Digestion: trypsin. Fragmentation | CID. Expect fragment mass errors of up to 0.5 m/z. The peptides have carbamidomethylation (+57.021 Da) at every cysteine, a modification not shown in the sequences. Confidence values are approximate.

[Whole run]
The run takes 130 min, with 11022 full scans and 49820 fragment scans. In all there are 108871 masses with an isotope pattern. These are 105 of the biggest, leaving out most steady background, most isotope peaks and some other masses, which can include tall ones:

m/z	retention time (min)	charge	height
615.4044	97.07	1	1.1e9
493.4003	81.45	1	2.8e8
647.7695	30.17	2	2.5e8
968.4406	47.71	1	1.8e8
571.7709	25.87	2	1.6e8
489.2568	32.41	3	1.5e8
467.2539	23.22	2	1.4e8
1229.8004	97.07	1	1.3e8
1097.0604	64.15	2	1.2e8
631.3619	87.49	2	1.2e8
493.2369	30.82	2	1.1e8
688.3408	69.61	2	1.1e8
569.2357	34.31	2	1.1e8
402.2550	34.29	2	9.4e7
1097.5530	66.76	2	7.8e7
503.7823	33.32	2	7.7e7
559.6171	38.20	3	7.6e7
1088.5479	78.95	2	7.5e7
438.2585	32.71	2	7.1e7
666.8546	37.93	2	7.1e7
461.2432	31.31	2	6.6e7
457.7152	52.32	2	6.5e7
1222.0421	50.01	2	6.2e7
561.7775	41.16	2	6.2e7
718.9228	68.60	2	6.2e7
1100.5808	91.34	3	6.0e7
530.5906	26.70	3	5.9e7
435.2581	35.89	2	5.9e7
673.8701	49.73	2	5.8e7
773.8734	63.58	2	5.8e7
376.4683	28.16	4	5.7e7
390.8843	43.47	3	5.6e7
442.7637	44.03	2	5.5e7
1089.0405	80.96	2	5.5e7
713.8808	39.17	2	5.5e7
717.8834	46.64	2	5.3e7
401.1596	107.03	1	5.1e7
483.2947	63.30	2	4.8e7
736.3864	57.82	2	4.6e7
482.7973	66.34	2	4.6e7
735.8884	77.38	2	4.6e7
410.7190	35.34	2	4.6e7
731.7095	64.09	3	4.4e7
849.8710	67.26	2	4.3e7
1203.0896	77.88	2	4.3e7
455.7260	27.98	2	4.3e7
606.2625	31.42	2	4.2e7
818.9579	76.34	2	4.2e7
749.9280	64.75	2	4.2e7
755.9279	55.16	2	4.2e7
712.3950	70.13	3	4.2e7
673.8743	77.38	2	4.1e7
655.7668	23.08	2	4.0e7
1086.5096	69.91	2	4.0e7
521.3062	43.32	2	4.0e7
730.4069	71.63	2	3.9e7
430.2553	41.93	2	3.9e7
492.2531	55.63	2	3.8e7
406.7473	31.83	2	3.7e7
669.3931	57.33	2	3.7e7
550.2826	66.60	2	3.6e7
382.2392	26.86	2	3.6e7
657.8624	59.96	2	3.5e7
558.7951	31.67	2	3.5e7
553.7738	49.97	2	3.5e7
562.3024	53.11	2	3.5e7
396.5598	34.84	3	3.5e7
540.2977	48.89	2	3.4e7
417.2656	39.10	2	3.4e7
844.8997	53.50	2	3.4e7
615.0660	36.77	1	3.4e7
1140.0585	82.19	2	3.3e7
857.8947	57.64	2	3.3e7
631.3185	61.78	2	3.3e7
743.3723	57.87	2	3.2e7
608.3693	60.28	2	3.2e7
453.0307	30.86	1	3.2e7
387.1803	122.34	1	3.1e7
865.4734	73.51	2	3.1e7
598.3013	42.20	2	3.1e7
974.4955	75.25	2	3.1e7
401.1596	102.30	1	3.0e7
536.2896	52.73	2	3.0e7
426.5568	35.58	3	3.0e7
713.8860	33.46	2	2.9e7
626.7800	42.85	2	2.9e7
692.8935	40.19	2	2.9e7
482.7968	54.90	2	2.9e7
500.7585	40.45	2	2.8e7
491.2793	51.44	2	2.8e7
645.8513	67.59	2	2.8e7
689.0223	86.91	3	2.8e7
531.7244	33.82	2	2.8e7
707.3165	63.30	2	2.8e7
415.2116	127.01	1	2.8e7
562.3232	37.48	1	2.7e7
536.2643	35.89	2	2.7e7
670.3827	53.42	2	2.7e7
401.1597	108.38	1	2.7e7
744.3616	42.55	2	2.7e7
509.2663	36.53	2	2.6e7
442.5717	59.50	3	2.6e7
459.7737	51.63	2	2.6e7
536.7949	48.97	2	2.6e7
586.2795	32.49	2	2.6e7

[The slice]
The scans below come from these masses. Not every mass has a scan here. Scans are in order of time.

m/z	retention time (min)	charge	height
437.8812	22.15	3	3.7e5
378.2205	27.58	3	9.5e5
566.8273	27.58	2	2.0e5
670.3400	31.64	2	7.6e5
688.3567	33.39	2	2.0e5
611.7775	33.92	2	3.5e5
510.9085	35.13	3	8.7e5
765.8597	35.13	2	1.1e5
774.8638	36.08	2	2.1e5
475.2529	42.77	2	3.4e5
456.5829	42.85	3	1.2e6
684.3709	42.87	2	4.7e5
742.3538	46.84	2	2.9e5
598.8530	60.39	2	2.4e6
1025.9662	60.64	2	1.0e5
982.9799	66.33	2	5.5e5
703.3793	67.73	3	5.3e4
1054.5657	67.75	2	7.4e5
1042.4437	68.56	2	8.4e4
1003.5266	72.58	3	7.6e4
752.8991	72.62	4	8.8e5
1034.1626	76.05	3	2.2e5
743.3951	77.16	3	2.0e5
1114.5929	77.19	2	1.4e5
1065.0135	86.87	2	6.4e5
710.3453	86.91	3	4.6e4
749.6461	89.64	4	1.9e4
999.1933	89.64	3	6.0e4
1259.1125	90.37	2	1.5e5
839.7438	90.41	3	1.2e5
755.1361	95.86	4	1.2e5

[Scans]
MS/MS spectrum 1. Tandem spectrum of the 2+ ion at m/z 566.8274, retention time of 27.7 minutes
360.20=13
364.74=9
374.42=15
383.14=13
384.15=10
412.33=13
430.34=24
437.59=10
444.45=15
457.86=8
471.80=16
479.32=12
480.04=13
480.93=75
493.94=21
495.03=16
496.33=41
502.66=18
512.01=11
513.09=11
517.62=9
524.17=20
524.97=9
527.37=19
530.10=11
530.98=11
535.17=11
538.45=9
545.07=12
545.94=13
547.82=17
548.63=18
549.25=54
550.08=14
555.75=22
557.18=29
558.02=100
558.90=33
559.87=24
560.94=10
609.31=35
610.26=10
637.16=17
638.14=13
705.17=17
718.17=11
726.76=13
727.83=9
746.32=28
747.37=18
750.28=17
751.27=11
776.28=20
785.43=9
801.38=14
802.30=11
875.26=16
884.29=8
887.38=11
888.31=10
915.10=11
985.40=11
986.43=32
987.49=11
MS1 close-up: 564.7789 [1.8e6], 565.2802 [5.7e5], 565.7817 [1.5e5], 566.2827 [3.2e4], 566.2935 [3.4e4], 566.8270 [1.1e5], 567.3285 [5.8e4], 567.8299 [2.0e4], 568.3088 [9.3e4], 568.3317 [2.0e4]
Best hit: GDTLHIIHVK
Conf.: firm, 99%
Could also be: none
Marked peaks:
| m/z | ion |
|---|---|
| 383.14 | y3 |
| 496.33 | y4 |
| 609.31 | y5 |
| 746.32 | y6 |
| 430.34 | y7(2+) |
| 480.93 | y8(2+) |
| 524.17 | b5 |
| 637.16 | b6 |
| 750.28 | b7 |
| 887.38 | b8 |
| 986.43 | b9 |
| 558.02 | p-18(2+) |
| 610.26 | y5 M+1 |
| 987.49 | b9 M+1 |

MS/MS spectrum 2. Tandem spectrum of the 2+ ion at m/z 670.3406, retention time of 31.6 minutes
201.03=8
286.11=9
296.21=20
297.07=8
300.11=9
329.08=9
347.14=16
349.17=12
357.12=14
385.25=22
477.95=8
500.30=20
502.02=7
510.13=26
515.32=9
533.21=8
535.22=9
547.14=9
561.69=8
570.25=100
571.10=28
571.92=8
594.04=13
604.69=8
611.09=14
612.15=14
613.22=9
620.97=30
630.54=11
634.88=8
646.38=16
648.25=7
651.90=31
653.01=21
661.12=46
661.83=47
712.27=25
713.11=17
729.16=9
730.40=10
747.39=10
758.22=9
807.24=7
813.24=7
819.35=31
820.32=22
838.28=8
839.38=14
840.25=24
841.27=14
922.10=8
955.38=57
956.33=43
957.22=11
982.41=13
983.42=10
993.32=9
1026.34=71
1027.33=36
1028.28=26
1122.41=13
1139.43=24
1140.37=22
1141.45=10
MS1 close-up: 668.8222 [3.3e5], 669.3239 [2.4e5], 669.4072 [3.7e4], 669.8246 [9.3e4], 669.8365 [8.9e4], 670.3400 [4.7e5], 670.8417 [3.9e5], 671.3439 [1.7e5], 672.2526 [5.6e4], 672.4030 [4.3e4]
Best hit: VTLADQTTYEAK
Conf.: firm, 99%
Could also be: none
Marked peaks:
| m/z | ion |
|---|---|
| 347.14 | y3 |
| 510.13 | y4 |
| 611.09 | y5 |
| 712.27 | y6 |
| 840.25 | y7 |
| 955.38 | y8 |
| 1026.34 | y9 |
| 1139.43 | y10 |
| 570.25 | y10(2+) |
| 620.97 | y11(2+) |
| 385.25 | b4 |
| 500.30 | b5 |
| 729.16 | b7 |
| 993.32 | b9 |
| 1122.41 | b10 |
| 329.08 | y3-18 |
| 296.21 | b3-18 |
| 813.24 | b8-17 |
| 286.11 | a3 |
| 357.12 | a4 or y6(2+) |
| 661.12 | p-18(2+) |
| 841.27 | y7 M+1 |
| 956.33 | y8 M+1 |
| 1027.33 | y9 M+1 |
| 1140.37 | y10 M+1 |

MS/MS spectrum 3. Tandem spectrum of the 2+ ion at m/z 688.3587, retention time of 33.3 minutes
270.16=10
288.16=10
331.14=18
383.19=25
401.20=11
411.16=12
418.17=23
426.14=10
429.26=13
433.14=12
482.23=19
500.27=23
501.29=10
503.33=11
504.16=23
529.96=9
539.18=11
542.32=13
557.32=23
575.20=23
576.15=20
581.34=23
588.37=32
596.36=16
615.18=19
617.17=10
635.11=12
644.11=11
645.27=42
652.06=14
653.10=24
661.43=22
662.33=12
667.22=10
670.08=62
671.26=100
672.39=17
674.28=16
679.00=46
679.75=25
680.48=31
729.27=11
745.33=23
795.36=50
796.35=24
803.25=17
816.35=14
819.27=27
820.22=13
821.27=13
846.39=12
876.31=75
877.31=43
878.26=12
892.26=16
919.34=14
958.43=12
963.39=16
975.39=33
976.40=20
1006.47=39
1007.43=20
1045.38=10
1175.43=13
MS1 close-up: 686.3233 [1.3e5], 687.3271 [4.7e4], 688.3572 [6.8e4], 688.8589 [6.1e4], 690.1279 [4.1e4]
Best hit: SISIVGGADGTSPSK
Conf.: firm, 99%
Could also be: none
Marked peaks:
| m/z | ion |
|---|---|
| 331.14 | y3 |
| 418.17 | y4 |
| 819.27 | y9 |
| 876.31 | y10 |
| 975.39 | y11 |
| 1175.43 | y13 |
| 588.37 | y13(2+) |
| 645.27 | y14(2+) |
| 288.16 | b3 |
| 401.20 | b4 |
| 500.27 | b5 |
| 557.32 | b6 |
| 958.43 | b11 |
| 1045.38 | b12 |
| 270.16 | b3-18 |
| 383.19 | b4-18 |
| 482.23 | b5-18 |
| 539.18 | b6-18 |
| 596.36 | b7-18 |
| 667.22 | b8-18 |
| 679.00 | p-18(2+) |
| 501.29 | b5 M+1 |
| 820.22 | y9 M+1 |
| 877.31 | y10 M+1 |
| 976.40 | y11 M+1 |

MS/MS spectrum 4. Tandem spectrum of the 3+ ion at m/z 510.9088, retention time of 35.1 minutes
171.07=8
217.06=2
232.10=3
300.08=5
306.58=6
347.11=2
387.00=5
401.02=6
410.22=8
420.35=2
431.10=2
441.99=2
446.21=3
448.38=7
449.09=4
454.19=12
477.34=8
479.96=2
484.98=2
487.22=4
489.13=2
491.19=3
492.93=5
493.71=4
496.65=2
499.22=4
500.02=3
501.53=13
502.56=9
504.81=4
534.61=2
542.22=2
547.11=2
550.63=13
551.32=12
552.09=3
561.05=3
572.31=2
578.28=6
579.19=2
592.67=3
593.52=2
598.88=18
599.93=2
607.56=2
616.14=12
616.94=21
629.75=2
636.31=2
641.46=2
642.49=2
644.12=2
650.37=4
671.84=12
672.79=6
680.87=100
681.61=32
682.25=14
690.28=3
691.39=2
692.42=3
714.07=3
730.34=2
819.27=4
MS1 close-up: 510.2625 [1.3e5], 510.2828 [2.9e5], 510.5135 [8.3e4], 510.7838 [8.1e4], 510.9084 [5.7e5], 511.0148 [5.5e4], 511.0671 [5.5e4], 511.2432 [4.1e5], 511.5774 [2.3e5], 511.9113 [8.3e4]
Best hit: AVEMFNNHQLDGR
Conf.: firm, 99%
Could also be: none
Marked peaks:
| m/z | ion |
|---|---|
| 232.10 | y2 |
| 347.11 | y3 |
| 420.35 | y7(2+) |
| 477.34 | y8(2+) |
| 550.63 | y9(2+) |
| 616.14 | y10(2+) |
| 680.87 | y11(2+) |
| 454.19 | y11(3+) |
| 730.34 | y12(2+) |
| 171.07 | b2 |
| 300.08 | b3 |
| 578.28 | b5 |
| 692.42 | b6 |
| 650.37 | b11(2+) |
| 671.84 | y11-18(2+) |
| 579.19 | b5 M+1 |

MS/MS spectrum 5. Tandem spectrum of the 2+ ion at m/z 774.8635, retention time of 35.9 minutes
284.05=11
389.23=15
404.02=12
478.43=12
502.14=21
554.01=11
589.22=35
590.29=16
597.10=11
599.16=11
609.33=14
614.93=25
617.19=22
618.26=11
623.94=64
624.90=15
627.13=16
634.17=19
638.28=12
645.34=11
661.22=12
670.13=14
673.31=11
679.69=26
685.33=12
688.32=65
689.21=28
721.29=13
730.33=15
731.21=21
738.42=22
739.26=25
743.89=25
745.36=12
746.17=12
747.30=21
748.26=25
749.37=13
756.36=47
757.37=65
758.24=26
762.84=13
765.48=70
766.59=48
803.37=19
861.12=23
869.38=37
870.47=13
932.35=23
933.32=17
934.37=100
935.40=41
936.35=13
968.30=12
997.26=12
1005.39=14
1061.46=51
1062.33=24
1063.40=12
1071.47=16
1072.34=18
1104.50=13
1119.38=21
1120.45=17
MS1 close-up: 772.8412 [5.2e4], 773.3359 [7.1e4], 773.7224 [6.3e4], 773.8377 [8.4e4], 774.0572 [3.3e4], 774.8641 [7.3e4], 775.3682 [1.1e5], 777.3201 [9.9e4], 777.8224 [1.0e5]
Best hit: [+42.0106]-MEGKEEDVSLGANK
Conf.: firm, 99%
Could also be: none
Marked peaks:
| m/z | ion |
|---|---|
| 389.23 | y4 |
| 502.14 | y5 |
| 589.22 | y6 |
| 688.32 | y7 |
| 803.37 | y8 |
| 932.35 | y9 |
| 1061.46 | y10 |
| 623.94 | y12(2+) |
| 617.19 | b5 |
| 746.17 | b6 |
| 599.16 | b5-18 |
| 765.48 | p-18(2+) |
| 590.29 | y6 M+1 |
| 618.26 | b5 M+1 |
| 689.21 | y7 M+1 |
| 933.32 | y9 M+1 |
| 1062.33 | y10 M+1 |

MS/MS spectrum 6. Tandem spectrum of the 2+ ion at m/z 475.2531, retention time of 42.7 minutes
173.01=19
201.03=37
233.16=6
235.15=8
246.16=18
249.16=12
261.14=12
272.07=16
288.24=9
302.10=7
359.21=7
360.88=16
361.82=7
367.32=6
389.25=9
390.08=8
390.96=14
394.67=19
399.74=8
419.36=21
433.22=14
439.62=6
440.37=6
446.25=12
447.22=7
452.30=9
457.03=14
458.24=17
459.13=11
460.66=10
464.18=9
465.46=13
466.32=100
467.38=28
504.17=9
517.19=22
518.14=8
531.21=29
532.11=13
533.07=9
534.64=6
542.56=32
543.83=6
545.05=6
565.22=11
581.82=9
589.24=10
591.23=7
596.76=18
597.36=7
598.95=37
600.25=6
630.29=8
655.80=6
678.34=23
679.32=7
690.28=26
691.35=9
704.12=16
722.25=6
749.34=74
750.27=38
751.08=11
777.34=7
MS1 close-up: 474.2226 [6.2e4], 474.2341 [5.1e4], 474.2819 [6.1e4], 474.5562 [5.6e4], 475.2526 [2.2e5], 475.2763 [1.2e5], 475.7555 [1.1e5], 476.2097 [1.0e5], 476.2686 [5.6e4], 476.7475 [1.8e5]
Best hit: AEAFGIDVK
Conf.: firm, 99%
Could also be: none
Marked peaks:
| m/z | ion |
|---|---|
| 246.16 | y2 |
| 531.21 | y5 |
| 678.34 | y6 |
| 749.34 | y7 |
| 439.62 | y8(2+) |
| 201.03 | b2 |
| 272.07 | b3 |
| 589.24 | b6 |
| 458.24 | b5-18 |
| 173.01 | a2 |
| 466.32 | p-18(2+) |
| 532.11 | y5 M+1 |
| 679.32 | y6 M+1 |
| 750.27 | y7 M+1 |

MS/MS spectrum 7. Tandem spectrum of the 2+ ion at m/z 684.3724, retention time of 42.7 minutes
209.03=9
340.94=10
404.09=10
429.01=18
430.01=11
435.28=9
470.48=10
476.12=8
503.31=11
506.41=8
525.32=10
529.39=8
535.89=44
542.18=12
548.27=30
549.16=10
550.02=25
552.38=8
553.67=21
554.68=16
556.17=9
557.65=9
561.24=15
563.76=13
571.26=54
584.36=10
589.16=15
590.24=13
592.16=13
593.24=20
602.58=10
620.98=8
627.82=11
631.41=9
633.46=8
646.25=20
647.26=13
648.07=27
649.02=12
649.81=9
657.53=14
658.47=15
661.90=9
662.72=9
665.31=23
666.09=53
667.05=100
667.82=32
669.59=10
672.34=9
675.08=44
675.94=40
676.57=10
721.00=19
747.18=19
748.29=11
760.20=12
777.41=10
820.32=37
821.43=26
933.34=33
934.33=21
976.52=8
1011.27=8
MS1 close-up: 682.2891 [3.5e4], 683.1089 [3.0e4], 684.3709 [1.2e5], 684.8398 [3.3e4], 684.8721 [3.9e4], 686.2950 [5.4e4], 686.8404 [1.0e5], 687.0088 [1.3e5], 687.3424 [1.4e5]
Best hit: LLAHLVEAEMNK
Conf.: firm, 99%
Could also be: none
Marked peaks:
| m/z | ion |
|---|---|
| 592.16 | y5 |
| 820.32 | y7 |
| 933.34 | y8 |
| 535.89 | y9(2+) |
| 571.26 | y10(2+) |
| 627.82 | y11(2+) |
| 435.28 | b4 |
| 548.27 | b5 |
| 976.52 | b9 |
| 209.03 | b2-18 |
| 675.08 | p-18(2+) |
| 549.16 | b5 M+1 |
| 934.33 | y8 M+1 |

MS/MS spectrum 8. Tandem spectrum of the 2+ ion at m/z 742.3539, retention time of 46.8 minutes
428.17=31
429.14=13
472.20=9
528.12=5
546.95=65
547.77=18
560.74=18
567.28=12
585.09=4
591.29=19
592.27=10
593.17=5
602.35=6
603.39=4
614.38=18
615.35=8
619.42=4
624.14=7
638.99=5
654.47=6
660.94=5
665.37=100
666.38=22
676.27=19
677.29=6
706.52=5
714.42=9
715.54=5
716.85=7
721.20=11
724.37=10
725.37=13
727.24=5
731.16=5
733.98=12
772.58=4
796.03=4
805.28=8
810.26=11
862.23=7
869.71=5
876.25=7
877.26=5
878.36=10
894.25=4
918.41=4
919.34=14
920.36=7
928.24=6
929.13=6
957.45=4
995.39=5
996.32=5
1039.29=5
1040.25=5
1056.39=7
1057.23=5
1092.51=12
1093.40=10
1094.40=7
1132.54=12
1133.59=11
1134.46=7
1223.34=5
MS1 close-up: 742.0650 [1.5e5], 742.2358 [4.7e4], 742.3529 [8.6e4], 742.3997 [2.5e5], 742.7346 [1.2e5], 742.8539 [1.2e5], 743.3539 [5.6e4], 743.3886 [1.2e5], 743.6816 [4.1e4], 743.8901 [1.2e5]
Best hit: FLGNSCDVYPVGR
Conf.: good, 90%
Could also be: none
Marked peaks:
| m/z | ion |
|---|---|
| 428.17 | y4 |
| 591.29 | y5 |
| 805.28 | y7 |
| 1056.39 | b9 |
| 1057.23 | b9 M+1 |

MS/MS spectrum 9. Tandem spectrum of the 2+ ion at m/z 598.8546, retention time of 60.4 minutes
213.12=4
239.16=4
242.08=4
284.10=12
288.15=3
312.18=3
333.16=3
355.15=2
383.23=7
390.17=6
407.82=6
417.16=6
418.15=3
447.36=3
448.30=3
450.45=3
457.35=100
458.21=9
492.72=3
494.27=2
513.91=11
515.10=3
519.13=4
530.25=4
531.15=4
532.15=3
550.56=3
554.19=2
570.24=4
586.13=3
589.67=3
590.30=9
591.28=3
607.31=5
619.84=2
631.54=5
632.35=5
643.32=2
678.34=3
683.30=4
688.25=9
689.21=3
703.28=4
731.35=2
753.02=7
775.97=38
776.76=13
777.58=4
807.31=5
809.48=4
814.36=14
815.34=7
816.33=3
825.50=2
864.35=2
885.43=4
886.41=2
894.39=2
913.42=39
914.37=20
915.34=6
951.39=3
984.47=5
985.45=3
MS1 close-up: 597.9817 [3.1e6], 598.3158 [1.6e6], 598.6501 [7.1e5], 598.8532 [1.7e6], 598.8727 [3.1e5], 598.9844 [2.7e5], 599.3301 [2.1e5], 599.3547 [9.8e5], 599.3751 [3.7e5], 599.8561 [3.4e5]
Best hit: GLIPLLAEGSAR
Conf.: firm, 99%
Could also be: none
Marked peaks:
| m/z | ion |
|---|---|
| 333.16 | y3 |
| 390.17 | y4 |
| 519.13 | y5 |
| 703.28 | y7 |
| 913.42 | y9 |
| 457.35 | y9(2+) |
| 513.91 | y10(2+) |
| 284.10 | b3 |
| 494.27 | b5 |
| 607.31 | b6 |
| 678.34 | b7 |
| 864.35 | b9 |
| 951.39 | b10 |
| 914.37 | y9 M+1 |

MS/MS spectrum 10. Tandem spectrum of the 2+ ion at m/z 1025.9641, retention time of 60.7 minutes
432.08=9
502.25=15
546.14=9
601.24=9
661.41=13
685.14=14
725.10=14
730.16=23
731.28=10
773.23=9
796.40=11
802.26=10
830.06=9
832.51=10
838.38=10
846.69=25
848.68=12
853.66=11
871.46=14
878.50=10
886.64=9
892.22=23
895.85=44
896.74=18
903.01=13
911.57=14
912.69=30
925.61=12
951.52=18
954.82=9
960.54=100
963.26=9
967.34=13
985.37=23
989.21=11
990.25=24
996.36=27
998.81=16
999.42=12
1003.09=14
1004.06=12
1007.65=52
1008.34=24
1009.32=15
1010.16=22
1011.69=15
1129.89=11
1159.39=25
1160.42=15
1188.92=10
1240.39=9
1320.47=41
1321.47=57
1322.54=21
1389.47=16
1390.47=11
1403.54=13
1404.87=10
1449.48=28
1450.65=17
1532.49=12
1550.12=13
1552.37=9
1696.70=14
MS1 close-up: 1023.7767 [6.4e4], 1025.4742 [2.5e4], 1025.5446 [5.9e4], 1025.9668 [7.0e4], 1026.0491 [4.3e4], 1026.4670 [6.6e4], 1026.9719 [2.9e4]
Best hit: VQVGDYPERDPFEEEEI
Conf.: good, 85%
Could also be: anything else [speculative, 15%]
Marked peaks:
| m/z | ion |
|---|---|
| 892.22 | y7 |
| 1007.65 | y8 |
| 1389.47 | y11 |
| 1552.37 | y12 |
| 1159.39 | b10 |
| 1403.54 | b12 |
| 1532.49 | b13 |
| 895.85 | b15(2+) |
| 960.54 | b16(2+) |
| 989.21 | y8-18 |
| 1160.42 | b10 M+1 |
| 1390.47 | y11 M+1 |

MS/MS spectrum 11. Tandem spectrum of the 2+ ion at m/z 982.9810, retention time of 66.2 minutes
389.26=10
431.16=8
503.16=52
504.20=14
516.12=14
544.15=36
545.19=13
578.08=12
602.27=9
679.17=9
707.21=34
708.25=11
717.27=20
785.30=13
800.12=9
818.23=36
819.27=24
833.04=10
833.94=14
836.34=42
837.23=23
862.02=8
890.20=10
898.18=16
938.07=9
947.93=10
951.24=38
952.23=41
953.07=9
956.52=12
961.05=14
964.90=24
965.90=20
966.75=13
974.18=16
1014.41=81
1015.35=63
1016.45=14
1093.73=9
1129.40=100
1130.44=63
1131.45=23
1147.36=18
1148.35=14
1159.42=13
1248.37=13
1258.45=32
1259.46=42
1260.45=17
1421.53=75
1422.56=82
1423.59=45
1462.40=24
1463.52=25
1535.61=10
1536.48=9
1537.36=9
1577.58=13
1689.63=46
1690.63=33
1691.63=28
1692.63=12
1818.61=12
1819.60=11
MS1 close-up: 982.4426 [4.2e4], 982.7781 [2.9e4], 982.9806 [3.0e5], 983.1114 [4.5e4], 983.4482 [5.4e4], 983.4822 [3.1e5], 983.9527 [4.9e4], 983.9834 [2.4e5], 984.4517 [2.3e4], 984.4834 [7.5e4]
Best hit: GIEMIYEDPVTDVNIEK
Conf.: firm, 99%
Could also be: none
Marked peaks:
| m/z | ion |
|---|---|
| 503.16 | y4 |
| 602.27 | y5 |
| 717.27 | y6 |
| 1014.41 | y9 |
| 1129.40 | y10 |
| 1258.45 | y11 |
| 1421.53 | y12 |
| 431.16 | b4 |
| 544.15 | b5 |
| 707.21 | b6 |
| 836.34 | b7 |
| 951.24 | b8 |
| 1147.36 | b10 |
| 1248.37 | b11 |
| 1462.40 | b13 |
| 1689.63 | b15 |
| 1818.61 | b16 |
| 516.12 | a5 |
| 679.17 | a6 |
| 818.23 | y7 or b7-18 |
| 504.20 | y4 M+1 |
| 545.19 | b5 M+1 |
| 708.25 | b6 M+1 |
| 837.23 | b7 M+1 |
| 1015.35 | y9 M+1 |
| 1130.44 | y10 M+1 |
| 1148.35 | b10 M+1 |
| 1422.56 | y12 M+1 |
| 1463.52 | b13 M+1 |
| 1690.63 | b15 M+1 |
| 1819.60 | b16 M+1 |

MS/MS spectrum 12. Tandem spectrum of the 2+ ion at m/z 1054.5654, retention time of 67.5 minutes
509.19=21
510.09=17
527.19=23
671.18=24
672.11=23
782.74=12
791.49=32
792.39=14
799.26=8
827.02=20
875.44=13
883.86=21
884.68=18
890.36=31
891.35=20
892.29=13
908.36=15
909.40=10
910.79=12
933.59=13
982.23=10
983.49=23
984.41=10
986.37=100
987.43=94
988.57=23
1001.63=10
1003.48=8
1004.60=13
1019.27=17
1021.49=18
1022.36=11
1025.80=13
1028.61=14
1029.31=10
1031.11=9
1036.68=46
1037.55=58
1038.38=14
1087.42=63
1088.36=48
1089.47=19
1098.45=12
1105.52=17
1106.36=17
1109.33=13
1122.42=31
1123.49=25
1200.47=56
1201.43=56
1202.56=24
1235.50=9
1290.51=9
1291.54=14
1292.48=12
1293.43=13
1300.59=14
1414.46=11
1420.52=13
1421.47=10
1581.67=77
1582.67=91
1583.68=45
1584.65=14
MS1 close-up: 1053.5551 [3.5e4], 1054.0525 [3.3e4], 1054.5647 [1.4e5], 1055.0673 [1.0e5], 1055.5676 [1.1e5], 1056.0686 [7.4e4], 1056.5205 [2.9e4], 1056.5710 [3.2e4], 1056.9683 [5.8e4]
Best hit: ELVNAPANVLTPEALAAEASK
Conf.: good, 90%
Could also be: none
Marked peaks:
| m/z | ion |
|---|---|
| 986.37 | y10 |
| 1087.42 | y11 |
| 1200.47 | y12 |
| 1581.67 | y16 |
| 791.49 | y16(2+) |
| 827.02 | y17(2+) |
| 883.86 | y18(2+) |
| 933.59 | y19(2+) |
| 527.19 | b5 |
| 908.36 | b9 |
| 1021.49 | b10 |
| 1122.42 | b11 |
| 509.19 | b5-18 |
| 890.36 | b9-18 |
| 1003.48 | b10-18 |
| 1105.52 | b11-17 |
| 1201.43 | b12-18 |
| 909.40 | b9 M+1 |
| 1022.36 | b10 M+1 |
| 1088.36 | y11 M+1 |
| 1123.49 | b11 M+1 |
| 1202.56 | b12-18 M+1 |
| 1582.67 | y16 M+1 |

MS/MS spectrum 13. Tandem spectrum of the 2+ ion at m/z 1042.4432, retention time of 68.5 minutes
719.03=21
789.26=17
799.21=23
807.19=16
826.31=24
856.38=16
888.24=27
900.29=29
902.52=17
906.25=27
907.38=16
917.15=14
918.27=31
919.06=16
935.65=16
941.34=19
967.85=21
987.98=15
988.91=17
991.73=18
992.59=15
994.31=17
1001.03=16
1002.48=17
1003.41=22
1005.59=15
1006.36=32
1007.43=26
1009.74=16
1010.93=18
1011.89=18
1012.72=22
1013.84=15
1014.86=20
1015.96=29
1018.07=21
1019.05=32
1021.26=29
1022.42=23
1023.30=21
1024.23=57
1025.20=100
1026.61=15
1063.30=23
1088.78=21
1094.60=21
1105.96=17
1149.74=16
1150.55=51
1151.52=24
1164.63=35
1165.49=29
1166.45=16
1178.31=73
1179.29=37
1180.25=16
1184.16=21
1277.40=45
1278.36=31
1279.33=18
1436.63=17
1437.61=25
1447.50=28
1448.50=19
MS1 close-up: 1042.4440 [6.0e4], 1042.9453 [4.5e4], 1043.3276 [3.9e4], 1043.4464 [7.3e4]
Best hit: DSEGTFGLVDYTNYEDMK
Conf.: good, 90%
Could also be: none
Marked peaks:
| m/z | ion |
|---|---|
| 799.21 | y6 |
| 900.29 | y7 |
| 1063.30 | y8 |
| 1178.31 | y9 |
| 1277.40 | y10 |
| 1447.50 | y12 |
| 941.34 | y16(2+) |
| 807.19 | b8 |
| 906.25 | b9 |
| 1021.26 | b10 |
| 789.26 | b8-18 |
| 888.24 | b9-18 |
| 1003.41 | b10-18 |
| 907.38 | b9 M+1 |
| 1022.42 | b10 M+1 |
| 1179.29 | y9 M+1 |
| 1278.36 | y10 M+1 |
| 1448.50 | y12 M+1 |

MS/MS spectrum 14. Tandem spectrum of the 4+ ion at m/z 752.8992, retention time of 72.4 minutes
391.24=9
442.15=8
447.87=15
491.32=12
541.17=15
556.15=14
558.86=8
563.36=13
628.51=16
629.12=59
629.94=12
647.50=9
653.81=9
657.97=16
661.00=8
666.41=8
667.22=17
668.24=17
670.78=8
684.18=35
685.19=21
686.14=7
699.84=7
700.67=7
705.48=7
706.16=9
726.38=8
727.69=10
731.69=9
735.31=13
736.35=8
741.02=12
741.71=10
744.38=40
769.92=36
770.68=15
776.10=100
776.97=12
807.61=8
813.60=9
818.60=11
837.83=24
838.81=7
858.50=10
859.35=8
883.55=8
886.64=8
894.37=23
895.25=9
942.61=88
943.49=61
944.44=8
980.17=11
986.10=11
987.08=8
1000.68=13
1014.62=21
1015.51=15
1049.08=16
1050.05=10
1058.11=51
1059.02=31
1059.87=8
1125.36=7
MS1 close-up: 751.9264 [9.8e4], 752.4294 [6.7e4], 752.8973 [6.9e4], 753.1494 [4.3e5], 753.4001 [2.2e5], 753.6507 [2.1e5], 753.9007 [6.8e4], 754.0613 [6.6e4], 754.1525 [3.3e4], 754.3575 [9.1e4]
Best hit: WGVNVQPLSGSPANFQVYTALLKPHER
Conf.: good, 90%
Could also be: none
Marked peaks:
| m/z | ion |
|---|---|
| 666.41 | y5 |
| 858.50 | y14(2+) |
| 942.61 | y16(2+) |
| 986.10 | y17(2+) |
| 1058.11 | y19(2+) |
| 776.10 | y21(3+) |
| 556.15 | b5 |
| 684.18 | b6 |
| 894.37 | b8 |
| 1125.36 | b11 |
| 647.50 | b13(2+) |
| 667.22 | b6-17 |
| 1014.62 | y18(2+) or b19-18(2+) |
| 895.25 | b8 M+1 |

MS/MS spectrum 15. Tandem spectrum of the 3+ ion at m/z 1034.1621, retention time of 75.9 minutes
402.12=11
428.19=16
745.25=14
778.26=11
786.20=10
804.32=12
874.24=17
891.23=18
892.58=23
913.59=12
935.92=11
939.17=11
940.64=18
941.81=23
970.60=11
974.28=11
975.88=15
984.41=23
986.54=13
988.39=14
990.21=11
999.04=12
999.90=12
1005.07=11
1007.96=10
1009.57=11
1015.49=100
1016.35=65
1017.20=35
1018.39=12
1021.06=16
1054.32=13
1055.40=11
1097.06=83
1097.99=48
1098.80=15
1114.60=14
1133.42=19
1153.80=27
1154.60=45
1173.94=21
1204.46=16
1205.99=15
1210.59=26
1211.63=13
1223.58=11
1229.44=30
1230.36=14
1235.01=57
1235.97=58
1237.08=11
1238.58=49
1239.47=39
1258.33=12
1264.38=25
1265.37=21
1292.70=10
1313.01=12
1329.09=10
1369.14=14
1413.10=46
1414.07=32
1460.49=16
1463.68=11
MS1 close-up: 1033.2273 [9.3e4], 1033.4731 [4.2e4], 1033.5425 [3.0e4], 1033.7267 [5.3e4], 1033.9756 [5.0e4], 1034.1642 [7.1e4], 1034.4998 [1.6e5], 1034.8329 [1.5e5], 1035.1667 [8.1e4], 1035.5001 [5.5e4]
Best hit: LYSNFGLLYPYGHEELAVCEDIDQVR
Conf.: firm, 99%
Could also be: none
Marked peaks:
| m/z | ion |
|---|---|
| 402.12 | y3 |
| 745.25 | y6 |
| 874.24 | y7 |
| 1133.42 | y9 |
| 1204.46 | y10 |
| 1015.49 | y17(2+) |
| 1097.06 | y18(2+) |
| 1153.80 | y19(2+) |
| 1238.58 | y21(2+) |
| 1369.14 | y23(2+) |
| 1413.10 | y24(2+) |
| 892.58 | b15(2+) |
| 984.41 | b17(2+) |
| 1235.97 | b21(2+) |
| 1292.70 | b22(2+) |
| 1463.68 | b25(2+) |

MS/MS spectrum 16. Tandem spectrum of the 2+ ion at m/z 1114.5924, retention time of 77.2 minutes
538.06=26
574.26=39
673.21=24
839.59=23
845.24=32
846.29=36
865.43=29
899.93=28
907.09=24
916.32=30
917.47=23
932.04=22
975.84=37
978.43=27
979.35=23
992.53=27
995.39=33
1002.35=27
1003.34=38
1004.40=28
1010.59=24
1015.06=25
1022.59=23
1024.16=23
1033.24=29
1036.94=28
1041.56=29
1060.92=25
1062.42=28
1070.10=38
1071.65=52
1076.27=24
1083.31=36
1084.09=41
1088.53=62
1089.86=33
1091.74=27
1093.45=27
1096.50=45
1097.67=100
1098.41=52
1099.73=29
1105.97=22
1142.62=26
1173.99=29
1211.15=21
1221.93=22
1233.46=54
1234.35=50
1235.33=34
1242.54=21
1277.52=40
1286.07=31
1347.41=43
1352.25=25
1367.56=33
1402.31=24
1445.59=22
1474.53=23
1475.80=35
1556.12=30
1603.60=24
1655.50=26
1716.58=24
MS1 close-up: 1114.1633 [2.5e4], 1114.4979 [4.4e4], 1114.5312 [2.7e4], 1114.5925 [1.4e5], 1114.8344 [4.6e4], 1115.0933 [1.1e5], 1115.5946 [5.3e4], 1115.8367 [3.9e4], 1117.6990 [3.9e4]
Best hit: LANTILQQLDDSAGDVSGLAVK
Conf.: good, 90%
Could also be: none
Marked peaks:
| m/z | ion |
|---|---|
| 574.26 | y6 |
| 673.21 | y7 |
| 845.24 | y9 |
| 916.32 | y10 |
| 1003.34 | y11 |
| 1233.46 | y13 |
| 1474.53 | y15 |
| 1022.59 | y20(2+) |
| 995.39 | b9 |
| 865.43 | b8-17 |
| 978.43 | b9-17 |
| 1093.45 | b10-17 |
| 1004.40 | y11 M+1 |
| 1234.35 | y13 M+1 |

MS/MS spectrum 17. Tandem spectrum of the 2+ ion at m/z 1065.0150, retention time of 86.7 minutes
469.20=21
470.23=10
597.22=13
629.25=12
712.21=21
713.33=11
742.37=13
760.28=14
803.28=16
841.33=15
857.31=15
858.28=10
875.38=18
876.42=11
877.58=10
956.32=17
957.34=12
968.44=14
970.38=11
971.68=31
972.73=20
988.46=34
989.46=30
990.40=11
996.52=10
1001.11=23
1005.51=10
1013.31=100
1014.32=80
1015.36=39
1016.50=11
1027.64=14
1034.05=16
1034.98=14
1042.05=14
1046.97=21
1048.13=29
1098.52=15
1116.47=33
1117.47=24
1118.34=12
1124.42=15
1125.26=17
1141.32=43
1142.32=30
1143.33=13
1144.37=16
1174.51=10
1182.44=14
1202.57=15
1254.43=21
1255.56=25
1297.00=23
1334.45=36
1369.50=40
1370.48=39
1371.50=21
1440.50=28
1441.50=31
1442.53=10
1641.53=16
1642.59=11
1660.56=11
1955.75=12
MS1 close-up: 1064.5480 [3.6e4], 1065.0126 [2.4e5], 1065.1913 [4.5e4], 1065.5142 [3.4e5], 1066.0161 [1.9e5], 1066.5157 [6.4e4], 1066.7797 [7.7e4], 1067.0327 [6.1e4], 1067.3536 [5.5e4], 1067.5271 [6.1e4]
Best hit: VFEISLADLQGDEDQFFR
Conf.: firm, 99%
Could also be: none
Marked peaks:
| m/z | ion |
|---|---|
| 469.20 | y3 |
| 597.22 | y4 |
| 712.21 | y5 |
| 841.33 | y6 |
| 956.32 | y7 |
| 1013.31 | y8 |
| 1141.32 | y9 |
| 1254.43 | y10 |
| 1369.50 | y11 |
| 1440.50 | y12 |
| 760.28 | b7 |
| 875.38 | b8 |
| 988.46 | b9 |
| 1116.47 | b10 |
| 1660.56 | b15 |
| 742.37 | b7-18 |
| 857.31 | b8-18 |
| 970.38 | b9-18 |
| 1098.52 | b10-18 |
| 713.33 | y5 M+1 |
| 858.28 | b8-18 M+1 |
| 876.42 | b8 M+1 |
| 957.34 | y7 M+1 |
| 1014.32 | y8 M+1 |
| 1117.47 | b10 M+1 |
| 1142.32 | y9 M+1 |
| 1370.48 | y11 M+1 |
| 1441.50 | y12 M+1 |

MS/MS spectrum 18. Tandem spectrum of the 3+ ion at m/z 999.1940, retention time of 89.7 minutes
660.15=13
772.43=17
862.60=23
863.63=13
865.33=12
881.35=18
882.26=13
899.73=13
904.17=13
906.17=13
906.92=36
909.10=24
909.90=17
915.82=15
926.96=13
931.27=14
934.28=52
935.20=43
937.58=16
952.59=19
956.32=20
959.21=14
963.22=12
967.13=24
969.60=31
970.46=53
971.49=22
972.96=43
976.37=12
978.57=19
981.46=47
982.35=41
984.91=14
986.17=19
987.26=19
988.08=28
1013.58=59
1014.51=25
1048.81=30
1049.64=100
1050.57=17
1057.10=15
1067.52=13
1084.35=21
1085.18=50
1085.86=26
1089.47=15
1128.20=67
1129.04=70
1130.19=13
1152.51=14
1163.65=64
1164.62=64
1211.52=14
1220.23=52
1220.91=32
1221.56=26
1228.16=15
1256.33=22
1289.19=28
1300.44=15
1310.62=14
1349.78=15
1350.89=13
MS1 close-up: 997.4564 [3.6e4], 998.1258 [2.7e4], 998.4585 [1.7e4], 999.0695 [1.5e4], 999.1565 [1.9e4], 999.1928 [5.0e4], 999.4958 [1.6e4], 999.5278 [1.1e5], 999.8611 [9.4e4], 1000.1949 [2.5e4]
Best hit: LALSTAIASAASAGSSIVVEEFGDKFTQPK
Conf.: good, 90%
Could also be: none
Marked peaks:
| m/z | ion |
|---|---|
| 1067.52 | y9 |
| 862.60 | y15(2+) |
| 906.17 | y16(2+) |
| 934.28 | y17(2+) |
| 1013.58 | y19(2+) |
| 1128.20 | y22(2+) |
| 1163.65 | y23(2+) |
| 1220.23 | y24(2+) |
| 1349.78 | y27(2+) |
| 881.35 | b10-18 |
| 970.46 | b11 or y18(2+) |

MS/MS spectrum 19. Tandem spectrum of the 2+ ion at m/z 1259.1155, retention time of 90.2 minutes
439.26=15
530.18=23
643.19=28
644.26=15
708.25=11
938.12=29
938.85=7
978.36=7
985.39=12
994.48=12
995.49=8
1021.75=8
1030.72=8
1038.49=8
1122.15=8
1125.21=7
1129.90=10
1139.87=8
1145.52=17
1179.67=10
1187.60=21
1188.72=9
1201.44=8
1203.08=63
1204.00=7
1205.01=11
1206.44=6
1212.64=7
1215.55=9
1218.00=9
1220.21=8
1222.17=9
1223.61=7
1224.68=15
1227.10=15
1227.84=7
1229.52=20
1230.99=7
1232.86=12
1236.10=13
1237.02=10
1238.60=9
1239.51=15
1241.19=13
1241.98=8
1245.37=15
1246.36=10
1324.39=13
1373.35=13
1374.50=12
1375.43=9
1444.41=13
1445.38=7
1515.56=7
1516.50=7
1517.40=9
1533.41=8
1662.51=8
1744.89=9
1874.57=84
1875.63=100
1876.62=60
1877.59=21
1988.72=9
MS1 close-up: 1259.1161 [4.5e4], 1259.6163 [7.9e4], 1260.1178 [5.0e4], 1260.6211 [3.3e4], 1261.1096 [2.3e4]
Best hit: LDMVAIPDFAAGAMENYGLVTYR
Conf.: firm, 99%
Could also be: none
Marked peaks:
| m/z | ion |
|---|---|
| 439.26 | y3 |
| 708.25 | y6 |
| 985.39 | y8 |
| 1245.37 | y10 |
| 1373.35 | y12 |
| 1444.41 | y13 |
| 1515.56 | y14 |
| 1662.51 | y15 |
| 1874.57 | y17 |
| 938.12 | y17(2+) |
| 994.48 | y18(2+) |
| 530.18 | b5 |
| 643.19 | b6 |
| 1201.44 | b12 |
| 644.26 | b6 M+1 |
| 1246.36 | y10 M+1 |
| 1374.50 | y12 M+1 |
| 1445.38 | y13 M+1 |
| 1516.50 | y14 M+1 |
| 1875.63 | y17 M+1 |

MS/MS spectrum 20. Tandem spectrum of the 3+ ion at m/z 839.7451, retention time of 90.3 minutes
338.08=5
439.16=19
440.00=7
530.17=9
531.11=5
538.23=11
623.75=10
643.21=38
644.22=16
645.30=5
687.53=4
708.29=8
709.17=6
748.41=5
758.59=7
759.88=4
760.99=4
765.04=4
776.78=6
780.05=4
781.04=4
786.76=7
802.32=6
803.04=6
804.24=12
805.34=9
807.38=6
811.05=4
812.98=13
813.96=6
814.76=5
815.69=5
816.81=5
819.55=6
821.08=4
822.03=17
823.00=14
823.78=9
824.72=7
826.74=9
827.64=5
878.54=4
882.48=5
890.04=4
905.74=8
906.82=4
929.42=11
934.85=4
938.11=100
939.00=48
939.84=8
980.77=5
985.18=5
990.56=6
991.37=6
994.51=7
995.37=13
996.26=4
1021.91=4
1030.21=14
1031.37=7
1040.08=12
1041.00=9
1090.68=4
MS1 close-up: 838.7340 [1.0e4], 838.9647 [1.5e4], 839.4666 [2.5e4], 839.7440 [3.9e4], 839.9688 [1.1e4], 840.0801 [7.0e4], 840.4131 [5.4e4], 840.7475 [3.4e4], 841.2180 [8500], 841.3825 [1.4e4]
The same neutral mass as scan 19, in a different charge state and at about the same time. Recurring here: scan 19's b5, b6, y3, y6, y17(2+) and y18(2+).
Best hit: LDMVAIPDFAAGAMENYGLVTYR
Conf.: firm, 99%
Could also be: none
Marked peaks:
| m/z | ion |
|---|---|
| 338.08 | y2 |
| 439.16 | y3 |
| 538.23 | y4 |
| 708.29 | y6 |
| 623.75 | y10(2+) |
| 938.11 | y17(2+) |
| 994.51 | y18(2+) |
| 1030.21 | y19(2+) |
| 530.17 | b5 |
| 643.21 | b6 |
| 905.74 | b17(2+) |
| 1040.08 | b20(2+) |
| 929.42 | y17-17(2+) or y17-18(2+) |
| 440.00 | y3 M+1 |
| 644.22 | b6 M+1 |

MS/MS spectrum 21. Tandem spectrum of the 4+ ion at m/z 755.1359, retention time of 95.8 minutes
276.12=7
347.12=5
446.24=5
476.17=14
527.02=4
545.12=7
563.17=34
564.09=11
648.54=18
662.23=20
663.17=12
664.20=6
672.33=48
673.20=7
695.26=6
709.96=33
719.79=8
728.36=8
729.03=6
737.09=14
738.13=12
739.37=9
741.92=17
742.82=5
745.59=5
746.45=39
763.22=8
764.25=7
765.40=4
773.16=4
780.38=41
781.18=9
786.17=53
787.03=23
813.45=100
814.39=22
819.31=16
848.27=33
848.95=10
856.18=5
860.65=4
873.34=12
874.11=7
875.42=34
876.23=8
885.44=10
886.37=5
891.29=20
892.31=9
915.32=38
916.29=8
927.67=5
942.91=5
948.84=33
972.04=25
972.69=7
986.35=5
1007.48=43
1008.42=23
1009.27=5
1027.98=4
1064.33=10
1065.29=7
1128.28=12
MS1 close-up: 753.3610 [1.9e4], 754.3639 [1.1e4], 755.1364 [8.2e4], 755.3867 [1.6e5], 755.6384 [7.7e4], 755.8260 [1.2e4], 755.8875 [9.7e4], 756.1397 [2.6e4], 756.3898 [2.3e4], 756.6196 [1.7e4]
Best hit: DVGDVDFNKHEAELFLIAIQTVSEATR
Conf.: firm, 99%
Could also be: none
Marked peaks:
| m/z | ion |
|---|---|
| 276.12 | y2 |
| 347.12 | y3 |
| 476.17 | y4 |
| 563.17 | y5 |
| 662.23 | y6 |
| 763.22 | y7 |
| 891.29 | y8 |
| 446.24 | y8(2+) |
| 729.03 | b13(2+) |
| 915.32 | b16(2+) |
| 972.04 | b17(2+) |
| 648.54 | b17(3+) |
| 1007.48 | b18(2+) |
| 672.33 | b18(3+) |
| 1064.33 | b19(2+) |
| 709.96 | b19(3+) |
| 1128.28 | b20(2+) |
| 786.17 | b21(3+) |
| 819.31 | b22(3+) |
| 848.27 | b23(3+) |
| 545.12 | y5-18 |
| 873.34 | y8-18 |
| 986.35 | y9-18 |
| 564.09 | y5 M+1 |
| 663.17 | y6 M+1 |
| 892.31 | y8 M+1 |

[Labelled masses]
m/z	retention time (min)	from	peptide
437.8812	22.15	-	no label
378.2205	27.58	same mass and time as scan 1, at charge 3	GDTLHIIHVK
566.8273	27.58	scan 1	GDTLHIIHVK
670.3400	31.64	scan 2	VTLADQTTYEAK
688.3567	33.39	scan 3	SISIVGGADGTSPSK
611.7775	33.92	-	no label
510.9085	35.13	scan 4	AVEMFNNHQLDGR
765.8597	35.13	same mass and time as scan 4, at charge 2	AVEMFNNHQLDGR
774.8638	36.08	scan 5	[+42.0106]-MEGKEEDVSLGANK
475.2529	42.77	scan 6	AEAFGIDVK
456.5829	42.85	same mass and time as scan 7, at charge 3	LLAHLVEAEMNK
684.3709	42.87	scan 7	LLAHLVEAEMNK
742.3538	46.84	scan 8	FLGNSCDVYPVGR
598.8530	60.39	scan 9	GLIPLLAEGSAR
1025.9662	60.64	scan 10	VQVGDYPERDPFEEEEI
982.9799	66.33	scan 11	GIEMIYEDPVTDVNIEK
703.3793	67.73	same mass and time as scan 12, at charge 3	ELVNAPANVLTPEALAAEASK
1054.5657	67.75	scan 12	ELVNAPANVLTPEALAAEASK
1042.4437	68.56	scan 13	DSEGTFGLVDYTNYEDMK
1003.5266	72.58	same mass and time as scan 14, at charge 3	WGVNVQPLSGSPANFQVYTALLKPHER
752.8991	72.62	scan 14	WGVNVQPLSGSPANFQVYTALLKPHER
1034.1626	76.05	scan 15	LYSNFGLLYPYGHEELAVCEDIDQVR
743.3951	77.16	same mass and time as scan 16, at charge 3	LANTILQQLDDSAGDVSGLAVK
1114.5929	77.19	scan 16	LANTILQQLDDSAGDVSGLAVK
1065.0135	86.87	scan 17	VFEISLADLQGDEDQFFR
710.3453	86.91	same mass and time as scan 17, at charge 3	VFEISLADLQGDEDQFFR
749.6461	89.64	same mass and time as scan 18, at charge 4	LALSTAIASAASAGSSIVVEEFGDKFTQPK
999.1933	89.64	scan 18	LALSTAIASAASAGSSIVVEEFGDKFTQPK
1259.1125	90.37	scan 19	LDMVAIPDFAAGAMENYGLVTYR
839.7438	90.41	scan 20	LDMVAIPDFAAGAMENYGLVTYR
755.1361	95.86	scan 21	DVGDVDFNKHEAELFLIAIQTVSEATR